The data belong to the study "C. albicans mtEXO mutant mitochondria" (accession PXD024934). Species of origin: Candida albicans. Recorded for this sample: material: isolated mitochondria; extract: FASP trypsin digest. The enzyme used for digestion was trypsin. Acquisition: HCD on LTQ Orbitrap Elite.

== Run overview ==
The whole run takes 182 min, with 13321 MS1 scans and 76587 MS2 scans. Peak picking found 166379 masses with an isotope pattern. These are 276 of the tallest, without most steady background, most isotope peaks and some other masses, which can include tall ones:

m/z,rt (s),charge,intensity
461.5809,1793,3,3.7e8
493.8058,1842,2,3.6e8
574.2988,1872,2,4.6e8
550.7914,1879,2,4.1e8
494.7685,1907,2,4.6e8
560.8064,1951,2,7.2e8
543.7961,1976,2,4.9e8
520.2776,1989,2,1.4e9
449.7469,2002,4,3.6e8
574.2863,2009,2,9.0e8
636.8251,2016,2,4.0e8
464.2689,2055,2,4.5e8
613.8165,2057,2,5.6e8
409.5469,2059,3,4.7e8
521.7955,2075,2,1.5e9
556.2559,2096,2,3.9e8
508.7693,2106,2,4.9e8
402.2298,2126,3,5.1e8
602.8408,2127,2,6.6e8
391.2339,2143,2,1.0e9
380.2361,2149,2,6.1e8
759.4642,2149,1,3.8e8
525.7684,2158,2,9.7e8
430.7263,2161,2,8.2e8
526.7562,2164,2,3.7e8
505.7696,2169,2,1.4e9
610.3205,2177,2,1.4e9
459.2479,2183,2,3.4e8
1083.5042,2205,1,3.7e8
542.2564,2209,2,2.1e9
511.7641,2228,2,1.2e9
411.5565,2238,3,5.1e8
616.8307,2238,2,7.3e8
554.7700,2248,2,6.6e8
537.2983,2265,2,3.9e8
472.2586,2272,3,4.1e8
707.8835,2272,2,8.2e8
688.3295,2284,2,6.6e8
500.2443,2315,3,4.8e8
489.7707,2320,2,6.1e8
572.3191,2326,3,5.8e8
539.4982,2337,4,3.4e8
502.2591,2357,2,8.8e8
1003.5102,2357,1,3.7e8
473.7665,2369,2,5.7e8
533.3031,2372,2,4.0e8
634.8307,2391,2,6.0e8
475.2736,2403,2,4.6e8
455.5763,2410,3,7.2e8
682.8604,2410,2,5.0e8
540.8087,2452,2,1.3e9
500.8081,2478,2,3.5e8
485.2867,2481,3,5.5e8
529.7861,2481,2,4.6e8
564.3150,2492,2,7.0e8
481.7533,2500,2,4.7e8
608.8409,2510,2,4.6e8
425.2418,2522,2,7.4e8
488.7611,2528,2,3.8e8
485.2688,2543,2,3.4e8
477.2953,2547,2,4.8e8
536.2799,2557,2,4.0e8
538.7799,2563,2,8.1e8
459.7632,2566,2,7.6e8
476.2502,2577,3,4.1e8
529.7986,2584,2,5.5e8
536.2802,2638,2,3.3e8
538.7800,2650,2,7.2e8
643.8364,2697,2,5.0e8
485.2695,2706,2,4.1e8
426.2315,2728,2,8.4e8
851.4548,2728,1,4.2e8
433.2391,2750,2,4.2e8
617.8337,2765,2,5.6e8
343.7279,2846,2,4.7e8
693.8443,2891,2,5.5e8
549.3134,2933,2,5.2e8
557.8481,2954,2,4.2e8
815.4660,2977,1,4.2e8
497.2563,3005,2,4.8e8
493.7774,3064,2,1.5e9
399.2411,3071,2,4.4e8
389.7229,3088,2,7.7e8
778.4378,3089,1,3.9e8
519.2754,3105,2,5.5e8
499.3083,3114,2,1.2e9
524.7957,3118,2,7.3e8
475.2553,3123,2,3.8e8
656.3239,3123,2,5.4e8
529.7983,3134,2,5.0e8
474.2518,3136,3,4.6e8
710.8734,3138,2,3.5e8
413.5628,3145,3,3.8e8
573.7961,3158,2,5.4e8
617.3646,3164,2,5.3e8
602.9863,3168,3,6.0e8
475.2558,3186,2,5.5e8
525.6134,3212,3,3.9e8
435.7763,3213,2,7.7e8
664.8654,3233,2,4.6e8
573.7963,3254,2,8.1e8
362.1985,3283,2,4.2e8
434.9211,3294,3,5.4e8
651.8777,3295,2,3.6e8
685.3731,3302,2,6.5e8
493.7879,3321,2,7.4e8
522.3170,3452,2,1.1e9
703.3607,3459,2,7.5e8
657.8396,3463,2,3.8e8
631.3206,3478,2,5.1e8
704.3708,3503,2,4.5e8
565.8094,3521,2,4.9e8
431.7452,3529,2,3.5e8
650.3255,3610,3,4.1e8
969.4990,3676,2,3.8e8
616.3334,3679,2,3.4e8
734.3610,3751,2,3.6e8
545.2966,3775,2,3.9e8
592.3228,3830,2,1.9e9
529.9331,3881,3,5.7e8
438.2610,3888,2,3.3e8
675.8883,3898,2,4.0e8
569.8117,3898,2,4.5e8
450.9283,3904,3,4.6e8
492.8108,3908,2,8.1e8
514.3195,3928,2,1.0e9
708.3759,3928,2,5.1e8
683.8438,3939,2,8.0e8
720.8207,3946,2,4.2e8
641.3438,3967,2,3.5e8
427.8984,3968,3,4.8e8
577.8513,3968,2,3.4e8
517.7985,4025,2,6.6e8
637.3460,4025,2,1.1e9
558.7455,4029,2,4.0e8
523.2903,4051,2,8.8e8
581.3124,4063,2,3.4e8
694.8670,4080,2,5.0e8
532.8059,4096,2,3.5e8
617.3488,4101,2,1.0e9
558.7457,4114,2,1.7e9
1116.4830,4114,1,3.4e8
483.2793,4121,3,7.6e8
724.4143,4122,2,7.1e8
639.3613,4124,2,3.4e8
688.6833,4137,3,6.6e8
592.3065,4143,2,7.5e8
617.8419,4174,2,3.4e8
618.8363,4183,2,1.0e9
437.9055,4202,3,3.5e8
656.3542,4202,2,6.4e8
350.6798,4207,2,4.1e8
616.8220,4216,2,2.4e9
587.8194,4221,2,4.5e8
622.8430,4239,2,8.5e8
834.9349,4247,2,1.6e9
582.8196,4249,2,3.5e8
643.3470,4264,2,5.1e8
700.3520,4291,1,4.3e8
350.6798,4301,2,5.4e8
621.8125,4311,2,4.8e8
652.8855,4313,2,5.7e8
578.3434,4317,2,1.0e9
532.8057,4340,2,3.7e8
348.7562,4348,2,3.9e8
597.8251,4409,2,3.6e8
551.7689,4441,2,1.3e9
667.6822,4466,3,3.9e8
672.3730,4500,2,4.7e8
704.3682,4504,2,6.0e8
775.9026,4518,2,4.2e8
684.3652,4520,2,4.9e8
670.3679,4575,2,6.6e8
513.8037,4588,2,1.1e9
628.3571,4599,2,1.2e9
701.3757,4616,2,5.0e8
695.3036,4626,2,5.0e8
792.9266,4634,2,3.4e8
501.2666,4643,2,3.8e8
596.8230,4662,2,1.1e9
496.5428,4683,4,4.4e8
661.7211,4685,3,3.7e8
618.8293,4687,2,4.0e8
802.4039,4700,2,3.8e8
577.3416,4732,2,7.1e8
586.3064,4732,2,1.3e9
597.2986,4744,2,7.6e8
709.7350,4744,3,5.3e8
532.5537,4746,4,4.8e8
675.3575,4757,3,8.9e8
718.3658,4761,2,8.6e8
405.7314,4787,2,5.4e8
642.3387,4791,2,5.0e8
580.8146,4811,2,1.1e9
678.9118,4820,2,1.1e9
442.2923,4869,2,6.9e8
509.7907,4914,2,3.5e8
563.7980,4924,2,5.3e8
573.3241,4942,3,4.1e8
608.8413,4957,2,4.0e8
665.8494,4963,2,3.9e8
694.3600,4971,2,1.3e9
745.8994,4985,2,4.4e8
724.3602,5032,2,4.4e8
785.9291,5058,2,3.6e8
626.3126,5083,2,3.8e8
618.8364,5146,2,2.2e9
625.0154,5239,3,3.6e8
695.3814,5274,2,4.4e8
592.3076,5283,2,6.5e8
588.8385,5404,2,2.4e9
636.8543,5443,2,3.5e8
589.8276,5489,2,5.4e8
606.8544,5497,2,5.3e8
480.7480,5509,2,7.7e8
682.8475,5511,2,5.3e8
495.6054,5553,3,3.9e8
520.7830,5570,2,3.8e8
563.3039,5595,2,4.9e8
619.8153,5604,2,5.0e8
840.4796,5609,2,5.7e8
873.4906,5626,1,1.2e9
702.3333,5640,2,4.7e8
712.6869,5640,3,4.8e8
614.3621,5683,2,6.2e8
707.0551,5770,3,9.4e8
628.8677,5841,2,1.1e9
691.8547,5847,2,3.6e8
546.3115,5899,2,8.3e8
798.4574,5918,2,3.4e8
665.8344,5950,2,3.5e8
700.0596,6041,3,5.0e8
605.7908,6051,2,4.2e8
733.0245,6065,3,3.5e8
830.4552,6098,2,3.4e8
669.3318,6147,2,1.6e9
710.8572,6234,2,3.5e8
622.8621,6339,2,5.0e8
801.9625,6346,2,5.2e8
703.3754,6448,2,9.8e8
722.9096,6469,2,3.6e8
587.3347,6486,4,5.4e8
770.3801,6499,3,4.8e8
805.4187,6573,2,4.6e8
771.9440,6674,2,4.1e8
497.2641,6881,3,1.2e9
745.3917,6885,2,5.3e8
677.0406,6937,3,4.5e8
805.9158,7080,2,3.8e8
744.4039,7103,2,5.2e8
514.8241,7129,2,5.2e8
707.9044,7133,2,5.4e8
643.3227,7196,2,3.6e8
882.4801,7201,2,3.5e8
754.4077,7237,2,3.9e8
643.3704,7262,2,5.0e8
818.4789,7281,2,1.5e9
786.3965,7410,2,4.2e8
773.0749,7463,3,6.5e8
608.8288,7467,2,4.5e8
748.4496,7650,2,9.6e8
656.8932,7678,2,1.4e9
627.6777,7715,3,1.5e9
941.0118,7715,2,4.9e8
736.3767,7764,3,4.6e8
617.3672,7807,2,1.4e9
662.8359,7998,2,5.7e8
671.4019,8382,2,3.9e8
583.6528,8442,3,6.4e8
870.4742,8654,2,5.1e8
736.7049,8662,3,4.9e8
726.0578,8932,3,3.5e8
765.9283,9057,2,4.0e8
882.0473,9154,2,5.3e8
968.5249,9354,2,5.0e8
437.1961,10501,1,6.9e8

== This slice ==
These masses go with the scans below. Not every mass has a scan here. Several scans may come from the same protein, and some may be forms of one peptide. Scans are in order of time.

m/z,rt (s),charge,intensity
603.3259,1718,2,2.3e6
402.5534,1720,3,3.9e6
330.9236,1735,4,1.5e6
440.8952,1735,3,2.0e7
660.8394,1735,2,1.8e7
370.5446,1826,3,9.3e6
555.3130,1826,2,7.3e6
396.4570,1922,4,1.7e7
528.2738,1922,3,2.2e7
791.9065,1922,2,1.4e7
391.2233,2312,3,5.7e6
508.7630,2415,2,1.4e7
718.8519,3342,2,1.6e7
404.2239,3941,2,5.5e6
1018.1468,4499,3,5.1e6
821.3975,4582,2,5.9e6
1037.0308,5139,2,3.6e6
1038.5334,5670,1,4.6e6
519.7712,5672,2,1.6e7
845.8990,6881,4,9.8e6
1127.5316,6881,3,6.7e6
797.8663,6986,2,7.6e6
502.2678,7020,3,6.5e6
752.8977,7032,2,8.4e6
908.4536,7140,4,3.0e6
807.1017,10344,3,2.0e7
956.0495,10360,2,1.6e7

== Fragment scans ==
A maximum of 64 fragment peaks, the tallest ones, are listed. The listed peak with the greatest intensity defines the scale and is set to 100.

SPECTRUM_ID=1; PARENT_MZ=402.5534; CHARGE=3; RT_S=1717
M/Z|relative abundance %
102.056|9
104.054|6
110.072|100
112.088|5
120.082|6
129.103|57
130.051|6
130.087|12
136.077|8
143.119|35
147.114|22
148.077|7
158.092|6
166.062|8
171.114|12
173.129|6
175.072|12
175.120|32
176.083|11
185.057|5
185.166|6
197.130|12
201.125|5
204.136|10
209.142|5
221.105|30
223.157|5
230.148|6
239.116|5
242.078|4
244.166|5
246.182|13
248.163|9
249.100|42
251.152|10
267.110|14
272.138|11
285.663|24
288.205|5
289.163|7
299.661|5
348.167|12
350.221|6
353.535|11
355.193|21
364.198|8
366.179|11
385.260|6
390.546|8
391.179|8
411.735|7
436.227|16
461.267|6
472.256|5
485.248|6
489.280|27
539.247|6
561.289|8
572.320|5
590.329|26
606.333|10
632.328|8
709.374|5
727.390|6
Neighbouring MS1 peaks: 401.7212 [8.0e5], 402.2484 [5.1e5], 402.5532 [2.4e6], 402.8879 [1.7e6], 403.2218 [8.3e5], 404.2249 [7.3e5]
Sequences that fit:
1. EHVLHTSINR (99%)
From: Major facilitator superfamily (MFS) profile domain-containing protein (CAALFM_C403700WA, A0A1D8PLV7)
Fragment matches:
mz,ion
110.072,H immonium
249.100,b2-H2O
175.120,y1
489.280,y4
590.329,y5
355.193,y6-H2O(2+)
267.110,b2
348.167,b3-H2O
272.138,y2-NH3
366.179,b3
251.152,int(LH)
102.056,a1
364.198,y6(2+)
289.163,y2
411.735,y7-H2O(2+)
727.390,y6
350.221,int(HVL)
173.129,int(SI-CO)
461.267,y8-H2O(2+)
158.092,y1-NH3
572.320,y5-H2O
112.088,R-NH3 immonium
223.157,int(LH-CO)
472.256,y4-NH3
299.661,b5-H2O(2+)
239.116,a2
709.374,y6-H2O
201.125,int(SI)

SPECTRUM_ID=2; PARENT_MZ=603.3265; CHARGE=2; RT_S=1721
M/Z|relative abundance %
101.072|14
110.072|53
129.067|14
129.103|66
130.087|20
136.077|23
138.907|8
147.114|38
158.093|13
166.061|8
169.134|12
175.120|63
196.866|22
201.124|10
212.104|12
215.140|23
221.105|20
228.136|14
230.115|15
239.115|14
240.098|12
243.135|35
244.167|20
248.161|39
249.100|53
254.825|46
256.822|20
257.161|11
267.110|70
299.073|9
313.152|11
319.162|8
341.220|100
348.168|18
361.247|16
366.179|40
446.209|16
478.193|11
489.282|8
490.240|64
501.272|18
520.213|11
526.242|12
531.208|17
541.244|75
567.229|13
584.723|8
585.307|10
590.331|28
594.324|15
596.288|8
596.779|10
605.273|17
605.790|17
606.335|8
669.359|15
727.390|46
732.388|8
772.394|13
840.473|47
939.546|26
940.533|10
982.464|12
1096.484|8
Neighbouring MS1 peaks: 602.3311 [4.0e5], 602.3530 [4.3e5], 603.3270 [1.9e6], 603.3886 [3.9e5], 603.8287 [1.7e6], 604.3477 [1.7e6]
Same neutral mass as scan 1, at another charge and at about the same time. The peaks in common include that scan's b2, b3, y1, y4, y5 and y6.
Sequences that fit:
1. EHVLHTSINR (99%)
From: Major facilitator superfamily (MFS) profile domain-containing protein (CAALFM_C403700WA, A0A1D8PLV7)
Fragment matches:
mz,ion
267.110,b2
175.120,y1
110.072,H immonium
249.100,b2-H2O
840.473,y7
727.390,y6
366.179,b3
590.331,y5
939.546,y8
348.168,b3-H2O
594.324,p-H2O(2+)
239.115,a2
158.093,y1-NH3
489.282,y4

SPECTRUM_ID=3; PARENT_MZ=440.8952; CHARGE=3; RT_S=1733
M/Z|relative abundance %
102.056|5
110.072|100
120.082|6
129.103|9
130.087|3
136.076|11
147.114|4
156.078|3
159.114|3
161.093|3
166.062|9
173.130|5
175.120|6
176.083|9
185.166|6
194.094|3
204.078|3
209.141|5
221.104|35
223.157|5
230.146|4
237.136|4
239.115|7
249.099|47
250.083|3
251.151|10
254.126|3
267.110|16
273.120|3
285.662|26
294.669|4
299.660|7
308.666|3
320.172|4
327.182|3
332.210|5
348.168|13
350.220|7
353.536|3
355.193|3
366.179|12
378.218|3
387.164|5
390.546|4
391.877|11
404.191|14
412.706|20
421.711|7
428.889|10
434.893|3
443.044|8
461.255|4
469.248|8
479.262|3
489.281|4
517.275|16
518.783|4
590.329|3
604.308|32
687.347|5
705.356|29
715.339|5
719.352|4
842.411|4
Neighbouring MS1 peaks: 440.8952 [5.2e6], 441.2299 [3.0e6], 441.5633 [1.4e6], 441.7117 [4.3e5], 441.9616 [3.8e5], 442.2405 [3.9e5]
Compared with scan 2, the neutral mass is about 115.03 Da heavier. The peaks in common include that scan's b2 and b3. Moved by the same mass: scan 2's y4 to 604.308 (y5 here), y5 to 705.356 (y6 here), y6 to 842.411 (y7 here).
Sequences that fit:
1. EHVLHTSINRD (99%)
From: Major facilitator superfamily (MFS) profile domain-containing protein (CAALFM_C403700WA, A0A1D8PLV7)
Fragment matches:
mz,ion
110.072,H immonium
249.099,b2-H2O
604.308,y5
705.356,y6
412.706,y7-H2O(2+)
517.275,y4
267.110,b2
404.191,y3
348.168,b3-H2O
366.179,b3
251.151,int(LH)
469.248,y8-H2O(2+)
350.220,int(HVL)
239.115,a2
299.660,b5-H2O(2+)
421.711,y7(2+)
102.056,a1
387.164,y3-NH3
209.141,int(HV-CO)
223.157,int(LH-CO)
687.347,y6-H2O
237.136,int(HV)
518.783,y9-H2O(2+)
461.255,b4-H2O
842.411,y7
308.666,b5(2+)
479.262,b4
434.893,p-H2O(3+)
273.120,y2-NH3

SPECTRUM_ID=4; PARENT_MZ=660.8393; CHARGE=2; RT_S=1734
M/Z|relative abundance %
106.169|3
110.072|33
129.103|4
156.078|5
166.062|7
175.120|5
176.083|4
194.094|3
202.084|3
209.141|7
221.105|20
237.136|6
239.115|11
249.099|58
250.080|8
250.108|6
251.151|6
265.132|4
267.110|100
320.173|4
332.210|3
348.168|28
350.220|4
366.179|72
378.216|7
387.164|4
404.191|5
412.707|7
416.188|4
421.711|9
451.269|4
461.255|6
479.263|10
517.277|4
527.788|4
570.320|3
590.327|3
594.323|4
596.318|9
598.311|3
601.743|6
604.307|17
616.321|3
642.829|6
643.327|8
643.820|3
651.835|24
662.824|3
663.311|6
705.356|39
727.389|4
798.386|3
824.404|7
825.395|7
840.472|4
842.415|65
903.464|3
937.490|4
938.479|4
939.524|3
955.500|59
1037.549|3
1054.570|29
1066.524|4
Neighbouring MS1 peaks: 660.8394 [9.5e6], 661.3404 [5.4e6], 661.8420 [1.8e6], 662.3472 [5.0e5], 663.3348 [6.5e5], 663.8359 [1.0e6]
The same neutral mass as scan 3, in a different charge state and at about the same time. The peaks in common include that scan's b3, b4, y3, y4, y5, y6, y7 and y7(2+).
Sequences that fit:
1. EHVLHTSINRD (99%)
From: Major facilitator superfamily (MFS) profile domain-containing protein (CAALFM_C403700WA, A0A1D8PLV7)
Fragment matches:
mz,ion
267.110,b2
366.179,b3
842.415,y7
955.500,y8
249.099,b2-H2O
705.356,y6
110.072,H immonium
1054.570,y9
348.168,b3-H2O
651.835,p-H2O(2+)
604.307,y5
239.115,a2
479.263,b4
596.318,y10(2+)
421.711,y7(2+)
825.395,y7-NH3
209.141,int(HV-CO)
412.707,y7-H2O(2+)
824.404,y7-H2O
251.151,int(LH)
237.136,int(HV)
461.255,b4-H2O
404.191,y3
451.269,a4
938.479,y8-NH3
527.788,y9(2+)
937.490,y8-H2O
594.323,b10(2+)
350.220,int(HVL)
517.277,y4
387.164,y3-NH3
616.321,b5
598.311,b5-H2O
1037.549,y9-NH3

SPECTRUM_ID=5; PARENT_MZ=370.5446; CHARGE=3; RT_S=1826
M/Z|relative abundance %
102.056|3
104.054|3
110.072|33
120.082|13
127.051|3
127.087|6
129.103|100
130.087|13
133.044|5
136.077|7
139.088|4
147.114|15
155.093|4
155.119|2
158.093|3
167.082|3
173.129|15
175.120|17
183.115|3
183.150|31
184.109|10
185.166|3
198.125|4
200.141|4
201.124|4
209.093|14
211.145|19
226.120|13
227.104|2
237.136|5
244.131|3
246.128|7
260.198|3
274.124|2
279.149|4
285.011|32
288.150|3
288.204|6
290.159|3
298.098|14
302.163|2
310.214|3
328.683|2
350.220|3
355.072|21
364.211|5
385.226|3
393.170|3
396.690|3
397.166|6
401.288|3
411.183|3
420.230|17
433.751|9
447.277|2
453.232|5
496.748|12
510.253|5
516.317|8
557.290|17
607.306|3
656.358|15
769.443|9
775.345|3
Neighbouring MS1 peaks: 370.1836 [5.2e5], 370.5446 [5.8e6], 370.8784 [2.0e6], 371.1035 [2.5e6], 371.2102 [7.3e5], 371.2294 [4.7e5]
Sequences that fit:
1. DKPLVHC[+57.0215]LK (99%)
From: Very long-chain fatty acid transport protein (FAT1, Q59NN4)
Fragment matches:
mz,ion
129.103,y1-H2O
110.072,H immonium
420.230,y3
557.290,y4
656.358,y5
147.114,y1
226.120,b2-H2O
130.087,y1-NH3
769.443,y6
433.751,y7(2+)
397.166,int(VHC[+57.0215])
133.044,C(cam) immonium
510.253,int(LVHC[+57.0215])
279.149,y4(2+)
260.198,y2
244.131,b2
350.220,int(LVH)
411.183,int(HC[+57.0215]L)
607.306,int(PLVHC[+57.0215])
385.226,y6(2+)
310.214,int(PLV)
447.277,int(PLVH)
328.683,y5(2+)
227.104,b2-NH3

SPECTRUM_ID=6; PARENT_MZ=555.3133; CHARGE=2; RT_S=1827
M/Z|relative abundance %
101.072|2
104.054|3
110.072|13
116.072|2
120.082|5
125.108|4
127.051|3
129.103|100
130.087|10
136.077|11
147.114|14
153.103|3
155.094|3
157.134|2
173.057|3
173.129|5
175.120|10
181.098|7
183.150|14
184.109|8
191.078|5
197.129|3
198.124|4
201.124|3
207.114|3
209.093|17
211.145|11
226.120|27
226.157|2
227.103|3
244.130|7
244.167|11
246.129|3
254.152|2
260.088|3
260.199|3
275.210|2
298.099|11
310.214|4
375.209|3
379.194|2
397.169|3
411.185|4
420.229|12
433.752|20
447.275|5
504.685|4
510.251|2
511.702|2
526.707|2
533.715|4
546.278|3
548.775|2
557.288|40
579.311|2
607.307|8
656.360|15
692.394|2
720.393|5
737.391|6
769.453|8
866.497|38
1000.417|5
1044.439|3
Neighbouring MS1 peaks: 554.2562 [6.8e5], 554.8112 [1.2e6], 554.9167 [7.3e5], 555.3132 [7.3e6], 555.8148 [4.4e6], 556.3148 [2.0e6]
The same neutral mass as scan 5, in a different charge state and at about the same time. The peaks in common include scan 5's b2, y1, y2, y3, y4, y5 and y7(2+).
Sequences that fit:
1. DKPLVHC[+57.0215]LK (99%)
From: Very long-chain fatty acid transport protein (FAT1, Q59NN4)
Fragment matches:
mz,ion
129.103,y1-H2O
557.288,y4
866.497,y7
226.120,b2-H2O
433.752,y7(2+)
656.360,y5
147.114,y1
110.072,H immonium
420.229,y3
130.087,y1-NH3
607.307,int(PLVHC[+57.0215])
244.130,b2
447.275,int(PLVH)
720.393,int(PLVHC[+57.0215]L)
411.185,int(HC[+57.0215]L)
310.214,int(PLV)
397.169,int(VHC[+57.0215])
260.199,y2
227.103,b2-NH3
510.251,int(LVHC[+57.0215])

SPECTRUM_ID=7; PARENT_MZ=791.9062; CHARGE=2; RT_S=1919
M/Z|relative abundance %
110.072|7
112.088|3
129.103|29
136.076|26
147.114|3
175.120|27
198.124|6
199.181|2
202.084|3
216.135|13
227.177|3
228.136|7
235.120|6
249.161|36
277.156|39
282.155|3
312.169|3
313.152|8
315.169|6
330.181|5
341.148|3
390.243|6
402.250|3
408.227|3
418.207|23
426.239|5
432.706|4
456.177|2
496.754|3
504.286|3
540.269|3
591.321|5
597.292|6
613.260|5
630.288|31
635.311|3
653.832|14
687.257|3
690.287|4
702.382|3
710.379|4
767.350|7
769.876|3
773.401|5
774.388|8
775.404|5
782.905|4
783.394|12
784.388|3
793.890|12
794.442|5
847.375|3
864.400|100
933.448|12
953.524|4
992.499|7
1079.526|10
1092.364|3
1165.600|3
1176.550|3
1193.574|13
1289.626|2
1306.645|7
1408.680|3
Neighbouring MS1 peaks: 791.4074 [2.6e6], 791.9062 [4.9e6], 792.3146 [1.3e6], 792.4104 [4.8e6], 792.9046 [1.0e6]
Sequences that fit:
1. YLLNSKPHPDQDR (99%)
From: Very long-chain fatty acid transport protein (FAT1, Q59NN4)
Fragment matches:
mz,ion
864.400,y7
277.156,b2
249.161,a2
630.288,y5
175.120,y1
136.076,Y immonium
418.207,y3
653.832,y11(2+)
216.135,int(SK)
1193.574,y10
783.394,p-NH3(2+)
1079.526,y9
110.072,H immonium
992.499,y8
767.350,y6
228.136,int(LN)
1306.645,y11
235.120,int(PH)
390.243,b3
198.124,int(SK-H2O)
597.292,y10(2+)
315.169,int(LNS)
613.260,y5-NH3
591.321,b5
330.181,int(NSK)
710.379,y12(2+)
782.905,p-H2O(2+)
953.524,b8
690.287,int(PHPDQD)
432.706,y7(2+)
540.269,y9(2+)
847.375,y7-NH3
496.754,y8(2+)
1165.600,b10
702.382,b6-NH3
227.177,int(LL)
504.286,b4
202.084,int(NS)
312.169,int(NSK-H2O)
1408.680,b12
341.148,int(PDQ)
112.088,R-NH3 immonium
1176.550,y10-NH3
456.177,int(PDQD)
199.181,int(LL-CO)
1289.626,y11-NH3

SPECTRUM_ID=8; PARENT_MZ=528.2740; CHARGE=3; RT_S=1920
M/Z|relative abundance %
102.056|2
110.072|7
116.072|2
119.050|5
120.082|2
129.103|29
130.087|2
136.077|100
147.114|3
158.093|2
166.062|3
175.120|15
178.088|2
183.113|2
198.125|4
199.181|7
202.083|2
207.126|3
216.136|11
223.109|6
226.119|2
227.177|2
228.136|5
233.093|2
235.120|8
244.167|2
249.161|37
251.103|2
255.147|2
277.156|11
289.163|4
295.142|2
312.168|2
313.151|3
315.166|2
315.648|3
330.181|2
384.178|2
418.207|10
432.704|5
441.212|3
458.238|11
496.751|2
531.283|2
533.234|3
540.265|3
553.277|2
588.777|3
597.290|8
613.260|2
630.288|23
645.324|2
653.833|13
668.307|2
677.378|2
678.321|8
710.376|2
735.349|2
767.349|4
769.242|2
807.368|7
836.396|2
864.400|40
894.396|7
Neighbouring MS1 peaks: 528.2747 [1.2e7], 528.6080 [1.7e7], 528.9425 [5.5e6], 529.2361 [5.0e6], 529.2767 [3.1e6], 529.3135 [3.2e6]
Same neutral mass as scan 7, at another charge and at about the same time. The peaks in common include that scan's y6, y7, y7(2+), y8(2+), y9(2+), y10(2+), y11(2+) and y12(2+).
Sequences that fit:
1. YLLNSKPHPDQDR (99%)
From: Very long-chain fatty acid transport protein (FAT1, Q59NN4)
Fragment matches:
mz,ion
136.077,Y immonium
864.400,y7
249.161,a2
630.288,y5
175.120,y1
653.833,y11(2+)
216.136,int(SK)
277.156,b2
418.207,y3
597.290,y10(2+)
235.120,int(PH)
199.181,int(LL-CO)
110.072,H immonium
228.136,int(LN)
432.704,y7(2+)
767.349,y6
198.125,int(SK-H2O)
540.265,y9(2+)
533.234,y4
315.648,y5(2+)
588.777,y10-NH3(2+)
207.126,int(PH-CO)
710.376,y12(2+)
227.177,int(LL)
330.181,int(NSK)
496.751,y8(2+)
384.178,y6(2+)
613.260,y5-NH3
645.324,y11-NH3(2+)
158.093,y1-NH3
315.166,int(LNS)
202.083,int(NS)
312.168,int(NSK-H2O)

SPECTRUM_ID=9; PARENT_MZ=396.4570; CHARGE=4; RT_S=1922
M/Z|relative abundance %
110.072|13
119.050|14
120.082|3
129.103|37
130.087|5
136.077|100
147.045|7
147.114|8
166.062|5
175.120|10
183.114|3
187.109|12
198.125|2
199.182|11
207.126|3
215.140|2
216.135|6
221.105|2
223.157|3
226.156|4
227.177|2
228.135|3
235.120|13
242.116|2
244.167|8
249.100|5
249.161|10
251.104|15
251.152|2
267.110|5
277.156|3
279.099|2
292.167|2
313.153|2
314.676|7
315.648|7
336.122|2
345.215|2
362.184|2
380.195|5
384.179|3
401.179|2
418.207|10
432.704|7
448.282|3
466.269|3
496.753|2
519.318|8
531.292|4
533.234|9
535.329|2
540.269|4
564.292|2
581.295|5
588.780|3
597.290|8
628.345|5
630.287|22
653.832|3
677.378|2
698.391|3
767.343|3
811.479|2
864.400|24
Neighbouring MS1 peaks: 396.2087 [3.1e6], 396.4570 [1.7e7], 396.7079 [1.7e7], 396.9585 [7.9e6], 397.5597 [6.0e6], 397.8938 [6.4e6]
The same neutral mass as scan 7, in a different charge state and at about the same time. The peaks in common include that scan's y5, y6, y7, y7(2+), y8(2+), y9(2+), y10(2+) and y11(2+).
Sequences that fit:
1. YLLNSKPHPDQDR (99%)
From: Very long-chain fatty acid transport protein (FAT1, Q59NN4)
Fragment matches:
mz,ion
136.077,Y immonium
864.400,y7
630.287,y5
110.072,H immonium
235.120,int(PH)
199.182,int(LL-CO)
418.207,y3
175.120,y1
249.161,a2
533.234,y4
597.290,y10(2+)
315.648,y5(2+)
432.704,y7(2+)
216.135,int(SK)
226.156,int(KP)
540.269,y9(2+)
767.343,y6
384.179,y6(2+)
277.156,b2
207.126,int(PH-CO)
653.832,y11(2+)
228.135,int(LN)
588.780,y10-NH3(2+)
227.177,int(LL)
198.125,int(SK-H2O)
401.179,y3-NH3
496.753,y8(2+)

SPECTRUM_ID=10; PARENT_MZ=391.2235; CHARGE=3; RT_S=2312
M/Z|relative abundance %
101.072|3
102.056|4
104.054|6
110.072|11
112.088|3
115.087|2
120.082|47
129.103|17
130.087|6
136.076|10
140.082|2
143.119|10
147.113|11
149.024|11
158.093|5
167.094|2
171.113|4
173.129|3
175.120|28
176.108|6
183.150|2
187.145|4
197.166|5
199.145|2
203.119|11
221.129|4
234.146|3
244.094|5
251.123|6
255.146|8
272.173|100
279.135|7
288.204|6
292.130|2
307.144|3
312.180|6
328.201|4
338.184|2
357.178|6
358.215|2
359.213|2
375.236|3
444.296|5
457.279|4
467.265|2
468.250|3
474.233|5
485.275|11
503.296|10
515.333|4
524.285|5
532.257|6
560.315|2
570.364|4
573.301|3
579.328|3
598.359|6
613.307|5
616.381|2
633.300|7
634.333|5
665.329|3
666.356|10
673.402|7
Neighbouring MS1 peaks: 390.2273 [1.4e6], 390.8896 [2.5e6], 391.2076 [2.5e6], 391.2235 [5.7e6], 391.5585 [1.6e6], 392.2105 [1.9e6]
Sequences that fit:
1. KINELVSDPR picked at isotope +1 (99%)
From: Major facilitator superfamily (MFS) profile domain-containing protein (CAALFM_C403700WA, A0A1D8PLV7)
Fragment matches:
mz,ion
272.173,y2
175.120,y1
485.275,b4
255.146,y2-NH3
357.178,int(INE)
598.359,b5
474.233,y4
158.093,y1-NH3
102.056,E immonium
570.364,a5
457.279,a4
468.250,b4-NH3
573.301,y5
112.088,R-NH3 immonium
467.265,b4-H2O

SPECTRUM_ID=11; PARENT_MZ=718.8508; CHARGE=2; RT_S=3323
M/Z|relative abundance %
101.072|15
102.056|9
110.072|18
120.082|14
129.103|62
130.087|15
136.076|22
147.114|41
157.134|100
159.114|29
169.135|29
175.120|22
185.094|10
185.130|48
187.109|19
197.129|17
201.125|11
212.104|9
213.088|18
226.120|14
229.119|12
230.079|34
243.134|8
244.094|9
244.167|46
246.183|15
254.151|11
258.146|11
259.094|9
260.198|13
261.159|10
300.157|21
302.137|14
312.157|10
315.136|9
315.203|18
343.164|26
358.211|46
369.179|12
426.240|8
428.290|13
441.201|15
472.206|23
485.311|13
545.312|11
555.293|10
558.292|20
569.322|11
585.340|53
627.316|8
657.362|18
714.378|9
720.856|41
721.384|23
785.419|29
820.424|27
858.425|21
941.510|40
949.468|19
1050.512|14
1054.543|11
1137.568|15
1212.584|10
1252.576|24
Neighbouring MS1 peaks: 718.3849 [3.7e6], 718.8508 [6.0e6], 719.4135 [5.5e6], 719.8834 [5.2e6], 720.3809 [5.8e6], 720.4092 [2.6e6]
Sequences that fit:
1. ALDSTEYVNEAPK (99%)
From: Major facilitator superfamily (MFS) profile domain-containing protein (CAALFM_C403700WA, A0A1D8PLV7)
Fragment matches:
mz,ion
157.134,a2
129.103,y1-H2O
185.130,b2
244.167,y2
147.114,y1
820.424,y7
343.164,int(VNE)
1252.576,y11
136.076,Y immonium
300.157,b3
558.292,y5
949.468,y8
315.203,y3
657.362,y6
130.087,y1-NH3
1050.512,y9
369.179,b4-H2O
102.056,E immonium
426.240,y4-H2O

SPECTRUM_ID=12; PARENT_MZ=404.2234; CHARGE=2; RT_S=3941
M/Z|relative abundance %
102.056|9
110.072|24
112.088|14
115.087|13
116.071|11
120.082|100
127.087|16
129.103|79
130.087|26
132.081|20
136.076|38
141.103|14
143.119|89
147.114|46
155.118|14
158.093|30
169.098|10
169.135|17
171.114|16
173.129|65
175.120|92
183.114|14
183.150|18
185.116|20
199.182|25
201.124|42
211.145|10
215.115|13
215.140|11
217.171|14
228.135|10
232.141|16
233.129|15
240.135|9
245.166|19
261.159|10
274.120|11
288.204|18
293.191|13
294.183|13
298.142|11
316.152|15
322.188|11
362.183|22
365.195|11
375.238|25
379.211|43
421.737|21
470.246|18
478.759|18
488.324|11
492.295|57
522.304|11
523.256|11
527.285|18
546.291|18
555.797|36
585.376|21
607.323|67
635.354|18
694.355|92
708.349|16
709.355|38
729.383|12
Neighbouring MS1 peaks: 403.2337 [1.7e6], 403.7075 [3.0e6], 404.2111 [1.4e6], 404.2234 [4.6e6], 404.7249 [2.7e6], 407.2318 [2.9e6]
Sequences that fit:
1. LSDIFGR (95%)
From: Major facilitator superfamily (MFS) profile domain-containing protein (CAALFM_C403700WA, A0A1D8PLV7)
Fragment matches:
mz,ion
120.082,F immonium
175.120,y1
694.355,y6
607.323,y5
173.129,a2
492.295,y4
379.211,y3
201.124,b2
158.093,y1-NH3
362.183,y3-NH3
232.141,y2
316.152,b3
112.088,R-NH3 immonium
183.114,b2-H2O
215.115,y2-NH3
298.142,b3-H2O
261.159,int(IF)

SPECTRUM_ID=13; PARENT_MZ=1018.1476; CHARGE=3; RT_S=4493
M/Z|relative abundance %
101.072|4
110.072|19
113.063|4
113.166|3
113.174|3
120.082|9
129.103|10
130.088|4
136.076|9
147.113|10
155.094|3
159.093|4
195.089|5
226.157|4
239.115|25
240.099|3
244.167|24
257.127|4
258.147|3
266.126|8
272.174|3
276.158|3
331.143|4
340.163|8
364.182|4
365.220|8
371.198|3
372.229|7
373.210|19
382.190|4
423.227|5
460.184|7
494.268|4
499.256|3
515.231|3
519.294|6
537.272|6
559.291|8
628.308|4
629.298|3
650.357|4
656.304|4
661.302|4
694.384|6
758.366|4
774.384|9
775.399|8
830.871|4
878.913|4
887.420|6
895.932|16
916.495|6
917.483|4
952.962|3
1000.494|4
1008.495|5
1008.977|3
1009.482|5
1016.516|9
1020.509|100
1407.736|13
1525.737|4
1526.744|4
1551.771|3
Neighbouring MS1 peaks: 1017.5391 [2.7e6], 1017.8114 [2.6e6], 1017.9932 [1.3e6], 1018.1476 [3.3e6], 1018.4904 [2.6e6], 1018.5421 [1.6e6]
Sequences that fit:
1. THTYGSVSTPETTHYEIDDPNGGYALPK picked at isotope +2 (60%)
From: Major facilitator superfamily (MFS) profile domain-containing protein (CAALFM_C403700WA, A0A1D8PLV7), if the peptide is right
Fragment matches:
mz,ion
239.115,b2
244.167,y2
110.072,H immonium
147.113,y1
129.103,y1-H2O
136.076,Y immonium
340.163,b3
916.495,y9
130.088,y1-NH3
226.157,y2-H2O

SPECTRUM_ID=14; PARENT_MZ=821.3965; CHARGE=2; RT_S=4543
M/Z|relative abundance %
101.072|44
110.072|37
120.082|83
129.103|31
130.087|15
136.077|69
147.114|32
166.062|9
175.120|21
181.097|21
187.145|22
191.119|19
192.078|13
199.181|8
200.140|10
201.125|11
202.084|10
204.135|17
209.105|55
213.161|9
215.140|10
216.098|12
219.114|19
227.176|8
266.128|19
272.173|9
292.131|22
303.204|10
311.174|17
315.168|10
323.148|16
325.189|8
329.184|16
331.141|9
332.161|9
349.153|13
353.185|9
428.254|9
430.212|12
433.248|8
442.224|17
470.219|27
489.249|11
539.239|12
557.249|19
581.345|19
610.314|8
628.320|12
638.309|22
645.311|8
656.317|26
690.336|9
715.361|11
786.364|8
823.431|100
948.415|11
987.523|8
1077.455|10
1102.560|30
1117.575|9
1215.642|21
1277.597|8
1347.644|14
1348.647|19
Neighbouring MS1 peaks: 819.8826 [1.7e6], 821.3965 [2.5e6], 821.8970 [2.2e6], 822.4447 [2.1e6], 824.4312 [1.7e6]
Sequences that fit: unassigned

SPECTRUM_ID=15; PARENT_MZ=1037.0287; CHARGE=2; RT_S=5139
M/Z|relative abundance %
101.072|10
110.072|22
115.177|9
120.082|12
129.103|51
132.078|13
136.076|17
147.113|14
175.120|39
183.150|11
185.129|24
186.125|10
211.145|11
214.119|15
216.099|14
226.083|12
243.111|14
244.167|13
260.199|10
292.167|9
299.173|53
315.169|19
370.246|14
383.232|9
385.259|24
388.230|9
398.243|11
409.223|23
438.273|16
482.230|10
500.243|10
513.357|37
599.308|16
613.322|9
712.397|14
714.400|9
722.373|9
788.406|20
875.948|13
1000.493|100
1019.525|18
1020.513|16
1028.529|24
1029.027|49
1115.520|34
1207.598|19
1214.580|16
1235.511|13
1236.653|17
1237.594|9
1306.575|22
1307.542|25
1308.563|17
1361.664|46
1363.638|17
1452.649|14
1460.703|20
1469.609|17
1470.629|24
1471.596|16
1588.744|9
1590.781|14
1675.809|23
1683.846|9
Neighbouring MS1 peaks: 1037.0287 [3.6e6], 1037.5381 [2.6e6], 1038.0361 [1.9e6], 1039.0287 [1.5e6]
Sequences that fit:
1. IANVSQVFVDPDC[+57.0215]DKPIR (99%)
From: Very long-chain fatty acid transport protein (FAT1, Q59NN4)
Fragment matches:
mz,ion
1000.493,y8
299.173,b3
1029.027,p-NH3(2+) 13C
1361.664,y11
175.120,y1
513.357,y4
1115.520,y9
185.129,b2
385.259,y3
1028.529,p-NH3(2+)
1675.809,y14
788.406,y6
1460.703,y12
315.169,int(VSQ)
1214.580,y10
214.119,int(NV)
712.397,b7
216.099,int(SQ)
370.246,a4
120.082,F immonium
398.243,b4
183.150,int(PI-CO)
211.145,int(PI)
186.125,int(NV-CO)
101.072,Q immonium
613.322,b6

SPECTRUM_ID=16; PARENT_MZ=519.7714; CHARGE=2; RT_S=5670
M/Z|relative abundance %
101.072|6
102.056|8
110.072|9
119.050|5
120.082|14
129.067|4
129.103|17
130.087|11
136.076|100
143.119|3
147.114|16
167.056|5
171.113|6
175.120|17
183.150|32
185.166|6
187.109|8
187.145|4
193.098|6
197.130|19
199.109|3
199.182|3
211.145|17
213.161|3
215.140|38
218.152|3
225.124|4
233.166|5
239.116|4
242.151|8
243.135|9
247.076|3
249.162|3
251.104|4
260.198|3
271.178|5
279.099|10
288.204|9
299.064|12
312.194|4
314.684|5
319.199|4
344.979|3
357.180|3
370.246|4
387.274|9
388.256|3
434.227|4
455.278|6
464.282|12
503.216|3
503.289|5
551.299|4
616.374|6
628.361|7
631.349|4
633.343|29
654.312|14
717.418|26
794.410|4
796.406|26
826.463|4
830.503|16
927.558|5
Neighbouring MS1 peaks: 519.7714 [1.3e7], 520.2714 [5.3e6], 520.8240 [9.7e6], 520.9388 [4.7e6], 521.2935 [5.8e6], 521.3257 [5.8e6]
Sequences that fit:
1. ELYDMVLR (99%)
From: Very long-chain fatty acid transport protein (FAT1, Q59NN4)
Fragment matches:
mz,ion
136.076,Y immonium
215.140,a2
633.343,y5
796.406,y6
175.120,y1
387.274,y3
243.135,b2
288.204,y2
102.056,a1
271.178,y2-NH3
225.124,b2-H2O
370.246,y3-NH3
503.216,b4-H2O

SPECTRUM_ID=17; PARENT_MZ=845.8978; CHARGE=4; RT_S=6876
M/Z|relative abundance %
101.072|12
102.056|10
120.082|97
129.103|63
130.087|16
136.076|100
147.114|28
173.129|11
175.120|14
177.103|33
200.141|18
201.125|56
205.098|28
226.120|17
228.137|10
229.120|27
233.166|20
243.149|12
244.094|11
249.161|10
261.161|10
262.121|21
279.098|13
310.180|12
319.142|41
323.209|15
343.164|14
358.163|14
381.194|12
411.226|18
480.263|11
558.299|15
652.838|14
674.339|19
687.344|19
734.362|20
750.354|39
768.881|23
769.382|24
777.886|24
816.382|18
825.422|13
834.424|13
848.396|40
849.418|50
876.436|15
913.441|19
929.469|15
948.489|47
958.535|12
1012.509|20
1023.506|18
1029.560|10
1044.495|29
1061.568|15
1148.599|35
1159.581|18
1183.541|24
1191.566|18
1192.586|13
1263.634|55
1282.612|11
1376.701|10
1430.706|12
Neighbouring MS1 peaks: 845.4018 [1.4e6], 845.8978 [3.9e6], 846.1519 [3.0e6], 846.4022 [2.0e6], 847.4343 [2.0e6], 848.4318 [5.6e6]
Sequences that fit:
1. KNPPKPQVDENGYSIYDDQFDLEEFTYK picked at isotope +1 (85%)
2. KNPPKPQVDENGYSIYDDQ[+0.9840]FDLEEFTYK (10%)
From: Very long-chain fatty acid transport protein (FAT1, Q59NN4)
Fragment matches (best match):
mz,ion
136.076,Y immonium
120.082,F immonium
129.103,y1-H2O
1044.495,y8
147.114,y1
769.382,b14-H2O(2+) 13C
777.886,b14(2+)
768.881,b14-H2O(2+)
734.362,b13(2+)
687.344,y5
1191.566,y9
816.382,y6
411.226,y3
226.120,b2-NH3
130.087,y1-NH3
323.209,int(PPK)
558.299,y4
929.469,y7
652.838,b12(2+)
358.163,int(DLE)
343.164,int(QVD)
825.422,b15-H2O(2+)
834.424,b15(2+)
243.149,b2
310.180,y2
101.072,Q immonium
1282.612,b22(2+)
102.056,E immonium

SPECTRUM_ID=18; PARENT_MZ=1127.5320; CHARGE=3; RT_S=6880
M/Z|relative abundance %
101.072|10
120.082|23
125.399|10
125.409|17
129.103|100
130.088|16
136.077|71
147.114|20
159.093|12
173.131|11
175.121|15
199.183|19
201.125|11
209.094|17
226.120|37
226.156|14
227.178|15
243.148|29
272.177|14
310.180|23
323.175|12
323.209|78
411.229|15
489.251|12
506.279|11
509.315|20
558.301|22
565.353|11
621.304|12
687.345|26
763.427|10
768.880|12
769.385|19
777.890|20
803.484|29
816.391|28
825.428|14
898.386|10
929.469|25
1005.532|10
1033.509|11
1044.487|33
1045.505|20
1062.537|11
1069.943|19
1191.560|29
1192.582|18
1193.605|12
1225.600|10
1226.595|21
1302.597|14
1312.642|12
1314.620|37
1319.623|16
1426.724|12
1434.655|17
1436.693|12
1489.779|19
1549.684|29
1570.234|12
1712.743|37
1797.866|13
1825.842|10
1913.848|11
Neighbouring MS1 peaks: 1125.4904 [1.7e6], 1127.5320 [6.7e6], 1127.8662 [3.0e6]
Sequences that fit:
1. KNPPKPQVDENGYSIYDDQFDLEEFTYK picked at isotope +1 (95%)
From: Very long-chain fatty acid transport protein (FAT1, Q59NN4)
Fragment matches:
mz,ion
129.103,y1-H2O
323.209,int(PPK)
136.077,Y immonium
226.120,b2-NH3
1712.743,y13
1044.487,y8
1549.684,y12
1191.560,y9
243.148,b2
816.391,y6
687.345,y5
929.469,y7
310.180,y2
120.082,F immonium
558.301,y4
147.114,y1
777.890,b14(2+)
769.385,b14-NH3(2+)
1434.655,y11
130.088,y1-NH3
1319.623,y10
411.229,y3
1302.597,y10-NH3
825.428,b15-H2O(2+)
226.156,int(PK)
768.880,b14-H2O(2+)
323.175,b3-NH3
173.131,int(SI-CO)
565.353,b5
201.125,int(SI)
101.072,Q immonium
1825.842,y14

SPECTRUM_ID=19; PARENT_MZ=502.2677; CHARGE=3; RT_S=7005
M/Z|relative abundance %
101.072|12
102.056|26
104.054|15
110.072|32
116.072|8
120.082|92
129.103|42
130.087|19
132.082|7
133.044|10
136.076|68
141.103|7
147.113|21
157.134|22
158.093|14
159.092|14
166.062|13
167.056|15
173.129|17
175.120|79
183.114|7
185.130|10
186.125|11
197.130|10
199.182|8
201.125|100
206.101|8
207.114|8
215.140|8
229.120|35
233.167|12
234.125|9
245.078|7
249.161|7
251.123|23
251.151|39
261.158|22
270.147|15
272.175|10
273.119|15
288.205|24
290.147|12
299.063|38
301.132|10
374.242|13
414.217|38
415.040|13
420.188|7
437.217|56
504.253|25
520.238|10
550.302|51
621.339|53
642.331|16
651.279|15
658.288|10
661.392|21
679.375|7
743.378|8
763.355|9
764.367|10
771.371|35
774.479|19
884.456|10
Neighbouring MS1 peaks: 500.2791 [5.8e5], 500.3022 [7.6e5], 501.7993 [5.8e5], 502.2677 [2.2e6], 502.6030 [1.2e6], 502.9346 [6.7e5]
Sequences that fit:
1. IHYIDELALFDR (99%)
From: Very long-chain fatty acid transport protein (FAT1, Q59NN4)
Fragment matches:
mz,ion
201.125,int(ID-CO)
120.082,F immonium
175.120,y1
136.076,Y immonium
437.217,y3
621.339,y5
550.302,y4
251.151,b2
414.217,b3
229.120,int(ID)
771.371,b6
110.072,H immonium
102.056,E immonium
157.134,int(LA-CO)
642.331,b5
273.119,y2-NH3
158.093,y1-NH3
290.147,y2
185.130,int(LA)
884.456,b7
301.132,int(HY)
743.378,a6
245.078,int(DE)
420.188,y3-NH3

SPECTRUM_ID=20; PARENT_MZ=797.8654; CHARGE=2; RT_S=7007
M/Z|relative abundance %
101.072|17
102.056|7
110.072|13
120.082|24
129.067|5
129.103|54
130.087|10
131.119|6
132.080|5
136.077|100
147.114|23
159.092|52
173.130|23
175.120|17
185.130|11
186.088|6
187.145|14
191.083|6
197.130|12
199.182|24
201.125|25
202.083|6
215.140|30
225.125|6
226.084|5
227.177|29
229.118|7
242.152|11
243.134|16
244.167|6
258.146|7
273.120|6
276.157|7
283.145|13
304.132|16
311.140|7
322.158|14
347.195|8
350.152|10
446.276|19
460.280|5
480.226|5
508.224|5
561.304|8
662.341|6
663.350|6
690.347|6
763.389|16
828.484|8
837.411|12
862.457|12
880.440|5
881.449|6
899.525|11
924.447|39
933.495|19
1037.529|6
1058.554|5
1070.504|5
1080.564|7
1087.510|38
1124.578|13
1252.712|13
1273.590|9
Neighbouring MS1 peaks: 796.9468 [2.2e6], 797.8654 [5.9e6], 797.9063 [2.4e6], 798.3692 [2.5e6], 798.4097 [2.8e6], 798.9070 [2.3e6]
Sequences that fit:
1. ASYWYSFEDSALR (99%)
From: Very long-chain fatty acid transport protein (FAT1, Q59NN4)
Fragment matches:
mz,ion
136.077,Y immonium
159.092,W immonium
924.447,y8
1087.510,y9
120.082,F immonium
446.276,y4
175.120,y1
304.132,b3-H2O
837.411,y7
1273.590,y10
561.304,y5
102.056,E immonium
690.347,y6
480.226,a4
508.224,b4

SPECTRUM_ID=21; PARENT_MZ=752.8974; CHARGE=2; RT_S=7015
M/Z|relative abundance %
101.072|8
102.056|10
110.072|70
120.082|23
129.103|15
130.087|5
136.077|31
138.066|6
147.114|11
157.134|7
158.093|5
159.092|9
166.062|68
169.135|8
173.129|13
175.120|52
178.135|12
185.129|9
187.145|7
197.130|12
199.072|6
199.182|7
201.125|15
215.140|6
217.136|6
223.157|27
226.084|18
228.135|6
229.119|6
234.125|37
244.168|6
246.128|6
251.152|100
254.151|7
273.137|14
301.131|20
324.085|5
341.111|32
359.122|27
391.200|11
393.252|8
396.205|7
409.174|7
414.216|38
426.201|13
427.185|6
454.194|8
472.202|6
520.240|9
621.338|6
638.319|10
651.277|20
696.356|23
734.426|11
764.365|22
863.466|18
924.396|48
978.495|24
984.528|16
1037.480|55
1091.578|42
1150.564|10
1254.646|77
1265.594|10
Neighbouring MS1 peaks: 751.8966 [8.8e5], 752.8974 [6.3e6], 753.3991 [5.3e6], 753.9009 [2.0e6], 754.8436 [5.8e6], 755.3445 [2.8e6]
The same neutral mass as scan 19, at another charge and at about the same time. Recurring here: that scan's b2, b3, y1 and y5.
Sequences that fit:
1. IHYIDELALFDR (99%)
From: Very long-chain fatty acid transport protein (FAT1, Q59NN4)
Fragment matches:
mz,ion
251.152,b2
1254.646,y10
110.072,H immonium
175.120,y1
1091.578,y9
414.216,b3
136.077,Y immonium
223.157,a2
978.495,y8
120.082,F immonium
696.356,y11(2+)
301.131,int(HY)
863.466,y7
201.125,int(ID-CO)
273.137,int(HY-CO)
734.426,y6
102.056,E immonium
185.129,int(LA)
157.134,int(LA-CO)
396.205,b3-H2O
229.119,int(ID)
621.338,y5
158.093,y1-NH3

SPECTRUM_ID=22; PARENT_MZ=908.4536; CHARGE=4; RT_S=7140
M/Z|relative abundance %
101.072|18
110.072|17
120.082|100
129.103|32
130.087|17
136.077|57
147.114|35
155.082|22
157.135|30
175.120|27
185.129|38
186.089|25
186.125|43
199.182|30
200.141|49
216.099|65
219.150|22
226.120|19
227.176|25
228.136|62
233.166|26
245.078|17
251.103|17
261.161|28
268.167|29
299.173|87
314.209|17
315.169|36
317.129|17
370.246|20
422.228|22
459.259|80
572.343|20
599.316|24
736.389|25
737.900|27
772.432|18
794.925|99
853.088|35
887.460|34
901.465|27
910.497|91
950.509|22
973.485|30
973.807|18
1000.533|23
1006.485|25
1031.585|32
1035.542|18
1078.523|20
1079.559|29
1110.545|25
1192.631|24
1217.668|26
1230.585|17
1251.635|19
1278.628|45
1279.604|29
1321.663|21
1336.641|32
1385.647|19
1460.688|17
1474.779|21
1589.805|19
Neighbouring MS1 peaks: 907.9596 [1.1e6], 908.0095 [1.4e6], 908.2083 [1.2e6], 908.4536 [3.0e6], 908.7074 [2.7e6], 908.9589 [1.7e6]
Sequences that fit:
1. IANVSQVFVDPDC[+57.0215]DKPIRDTESQ[+0.9840]IAEELPNTK picked at isotope +1 (50%)
2. IANVSQVFVDPDC[+57.0215]DKPIRDTESQIAEELPNTK picked at isotope +2 (30%)
3. IANVSQ[+0.9840]VFVDPDC[+57.0215]DKPIRDTESQIAEELPNTK picked at isotope +1 (5%)
From: Very long-chain fatty acid transport protein (FAT1, Q59NN4)
Fragment matches (best match):
mz,ion
120.082,F immonium
299.173,b3
459.259,y4
185.129,b2
315.169,int(VSQ)
147.114,y1
853.088,y22(3+)
129.103,y1-H2O
1336.641,y23(2+)
157.135,a2
901.465,y8
1006.485,y26(3+)
572.343,y5
1035.542,y18(2+)
101.072,Q immonium
130.087,y1-NH3
1230.585,y21(2+)

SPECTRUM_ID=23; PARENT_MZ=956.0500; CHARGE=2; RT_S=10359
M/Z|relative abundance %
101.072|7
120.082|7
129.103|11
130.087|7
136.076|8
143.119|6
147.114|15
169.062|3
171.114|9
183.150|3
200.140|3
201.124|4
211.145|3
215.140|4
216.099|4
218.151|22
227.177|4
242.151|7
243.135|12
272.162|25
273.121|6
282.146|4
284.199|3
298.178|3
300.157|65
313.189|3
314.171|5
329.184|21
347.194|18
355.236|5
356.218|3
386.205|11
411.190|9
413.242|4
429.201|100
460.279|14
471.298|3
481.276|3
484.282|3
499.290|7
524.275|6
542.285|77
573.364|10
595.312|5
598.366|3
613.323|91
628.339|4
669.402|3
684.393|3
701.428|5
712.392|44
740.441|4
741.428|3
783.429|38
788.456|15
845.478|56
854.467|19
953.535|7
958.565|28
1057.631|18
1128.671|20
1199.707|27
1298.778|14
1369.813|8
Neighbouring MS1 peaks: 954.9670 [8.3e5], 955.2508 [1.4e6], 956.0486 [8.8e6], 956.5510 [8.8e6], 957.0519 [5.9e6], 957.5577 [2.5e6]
Sequences that fit:
1. [+42.0106]-SGLELAVAAVLGSQLLEAK (99%)
From: Very long-chain fatty acid transport protein (FAT1, Q59NN4)
Fragment matches:
mz,ion
429.201,b4
613.323,b6
542.285,b5
300.157,b3
845.478,y8
712.392,b7
783.429,b8
958.565,y9
1199.707,y12
272.162,a3
218.151,y2
329.184,y3-H2O
1128.671,y11
854.467,b9
347.194,y3
1057.631,y10
788.456,y7
147.114,y1
1298.778,y13
460.279,y4
243.135,int(LE)
386.205,int(LGSQ)
129.103,y1-H2O
573.364,y5
411.190,b4-H2O
171.114,int(GL)
1369.813,y14
130.087,y1-NH3
242.151,int(QL)
101.072,Q immonium
953.535,b10
143.119,int(GL-CO)
524.275,b5-H2O
273.121,int(GSQ)
595.312,b6-H2O
314.171,int(ELA)
355.236,int(QLL)
701.428,y6
282.146,b3-H2O
413.242,int(GLEL)
216.099,int(SQ)
201.124,y2-NH3
227.177,int(LL)
215.140,int(LE-CO)
169.062,b2-H2O
313.189,int(AVAA)
484.282,int(QLLE)
684.393,y6-NH3
200.140,y2-H2O
356.218,int(LEL)
284.199,int(LAV)

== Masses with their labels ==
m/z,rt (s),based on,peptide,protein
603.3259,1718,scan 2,EHVLHTSINR,Major facilitator superfamily (MFS) profile domain-containing protein (A0A1D8PLV7)
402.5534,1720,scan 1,EHVLHTSINR,Major facilitator superfamily (MFS) profile domain-containing protein (A0A1D8PLV7)
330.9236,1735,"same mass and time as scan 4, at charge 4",EHVLHTSINRD,Major facilitator superfamily (MFS) profile domain-containing protein (A0A1D8PLV7)
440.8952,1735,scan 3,EHVLHTSINRD,Major facilitator superfamily (MFS) profile domain-containing protein (A0A1D8PLV7)
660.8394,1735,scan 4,EHVLHTSINRD,Major facilitator superfamily (MFS) profile domain-containing protein (A0A1D8PLV7)
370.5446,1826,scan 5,DKPLVHC[+57.0215]LK,FAT1
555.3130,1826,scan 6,DKPLVHC[+57.0215]LK,FAT1
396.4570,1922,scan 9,YLLNSKPHPDQDR,FAT1
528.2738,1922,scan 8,YLLNSKPHPDQDR,FAT1
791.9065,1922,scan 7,YLLNSKPHPDQDR,FAT1
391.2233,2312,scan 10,KINELVSDPR picked at isotope +1,Major facilitator superfamily (MFS) profile domain-containing protein (A0A1D8PLV7)
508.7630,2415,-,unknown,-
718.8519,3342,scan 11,ALDSTEYVNEAPK,Major facilitator superfamily (MFS) profile domain-containing protein (A0A1D8PLV7)
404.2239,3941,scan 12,LSDIFGR,Major facilitator superfamily (MFS) profile domain-containing protein (A0A1D8PLV7)
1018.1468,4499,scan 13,THTYGSVSTPETTHYEIDDPNGGYALPK picked at isotope +2 (uncertain),"Major facilitator superfamily (MFS) profile domain-containing protein (A0A1D8PLV7), if the peptide is right"
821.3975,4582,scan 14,unknown,-
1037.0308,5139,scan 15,IANVSQVFVDPDC[+57.0215]DKPIR,FAT1
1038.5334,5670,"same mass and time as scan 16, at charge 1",ELYDMVLR,FAT1
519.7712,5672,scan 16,ELYDMVLR,FAT1
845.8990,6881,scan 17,KNPPKPQVDENGYSIYDDQFDLEEFTYK picked at isotope +1,FAT1
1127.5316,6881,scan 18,KNPPKPQVDENGYSIYDDQFDLEEFTYK picked at isotope +1,FAT1
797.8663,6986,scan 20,ASYWYSFEDSALR,FAT1
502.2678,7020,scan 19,IHYIDELALFDR,FAT1
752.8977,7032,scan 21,IHYIDELALFDR,FAT1
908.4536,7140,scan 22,IANVSQVFVDPDC[+57.0215]DKPIRDTESQ[+0.9840]IAEELPNTK picked at isotope +1 (uncertain),FAT1
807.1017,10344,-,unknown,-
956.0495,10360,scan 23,[+42.0106]-SGLELAVAAVLGSQLLEAK,FAT1

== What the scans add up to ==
- Scans 1, 2, 3, 4, 10, 11 and 12: 5 peptides of Major facilitator superfamily (MFS) profile domain-containing protein (CAALFM_C403700WA, A0A1D8PLV7). These scans cover residues 133-139, 504-513, 522-534 and 571-581 of its 581 residues. Scan 13 may belong here too.
- Scans 5, 6, 7, 8, 9, 15, 16, 17, 18, 19, 20, 21, 22 and 23: 9 peptides of Very long-chain fatty acid transport protein (FAT1, Q59NN4). These scans cover residues 2-20, 49-61, 75-110, 160-212 and 337-349 of its 650 residues.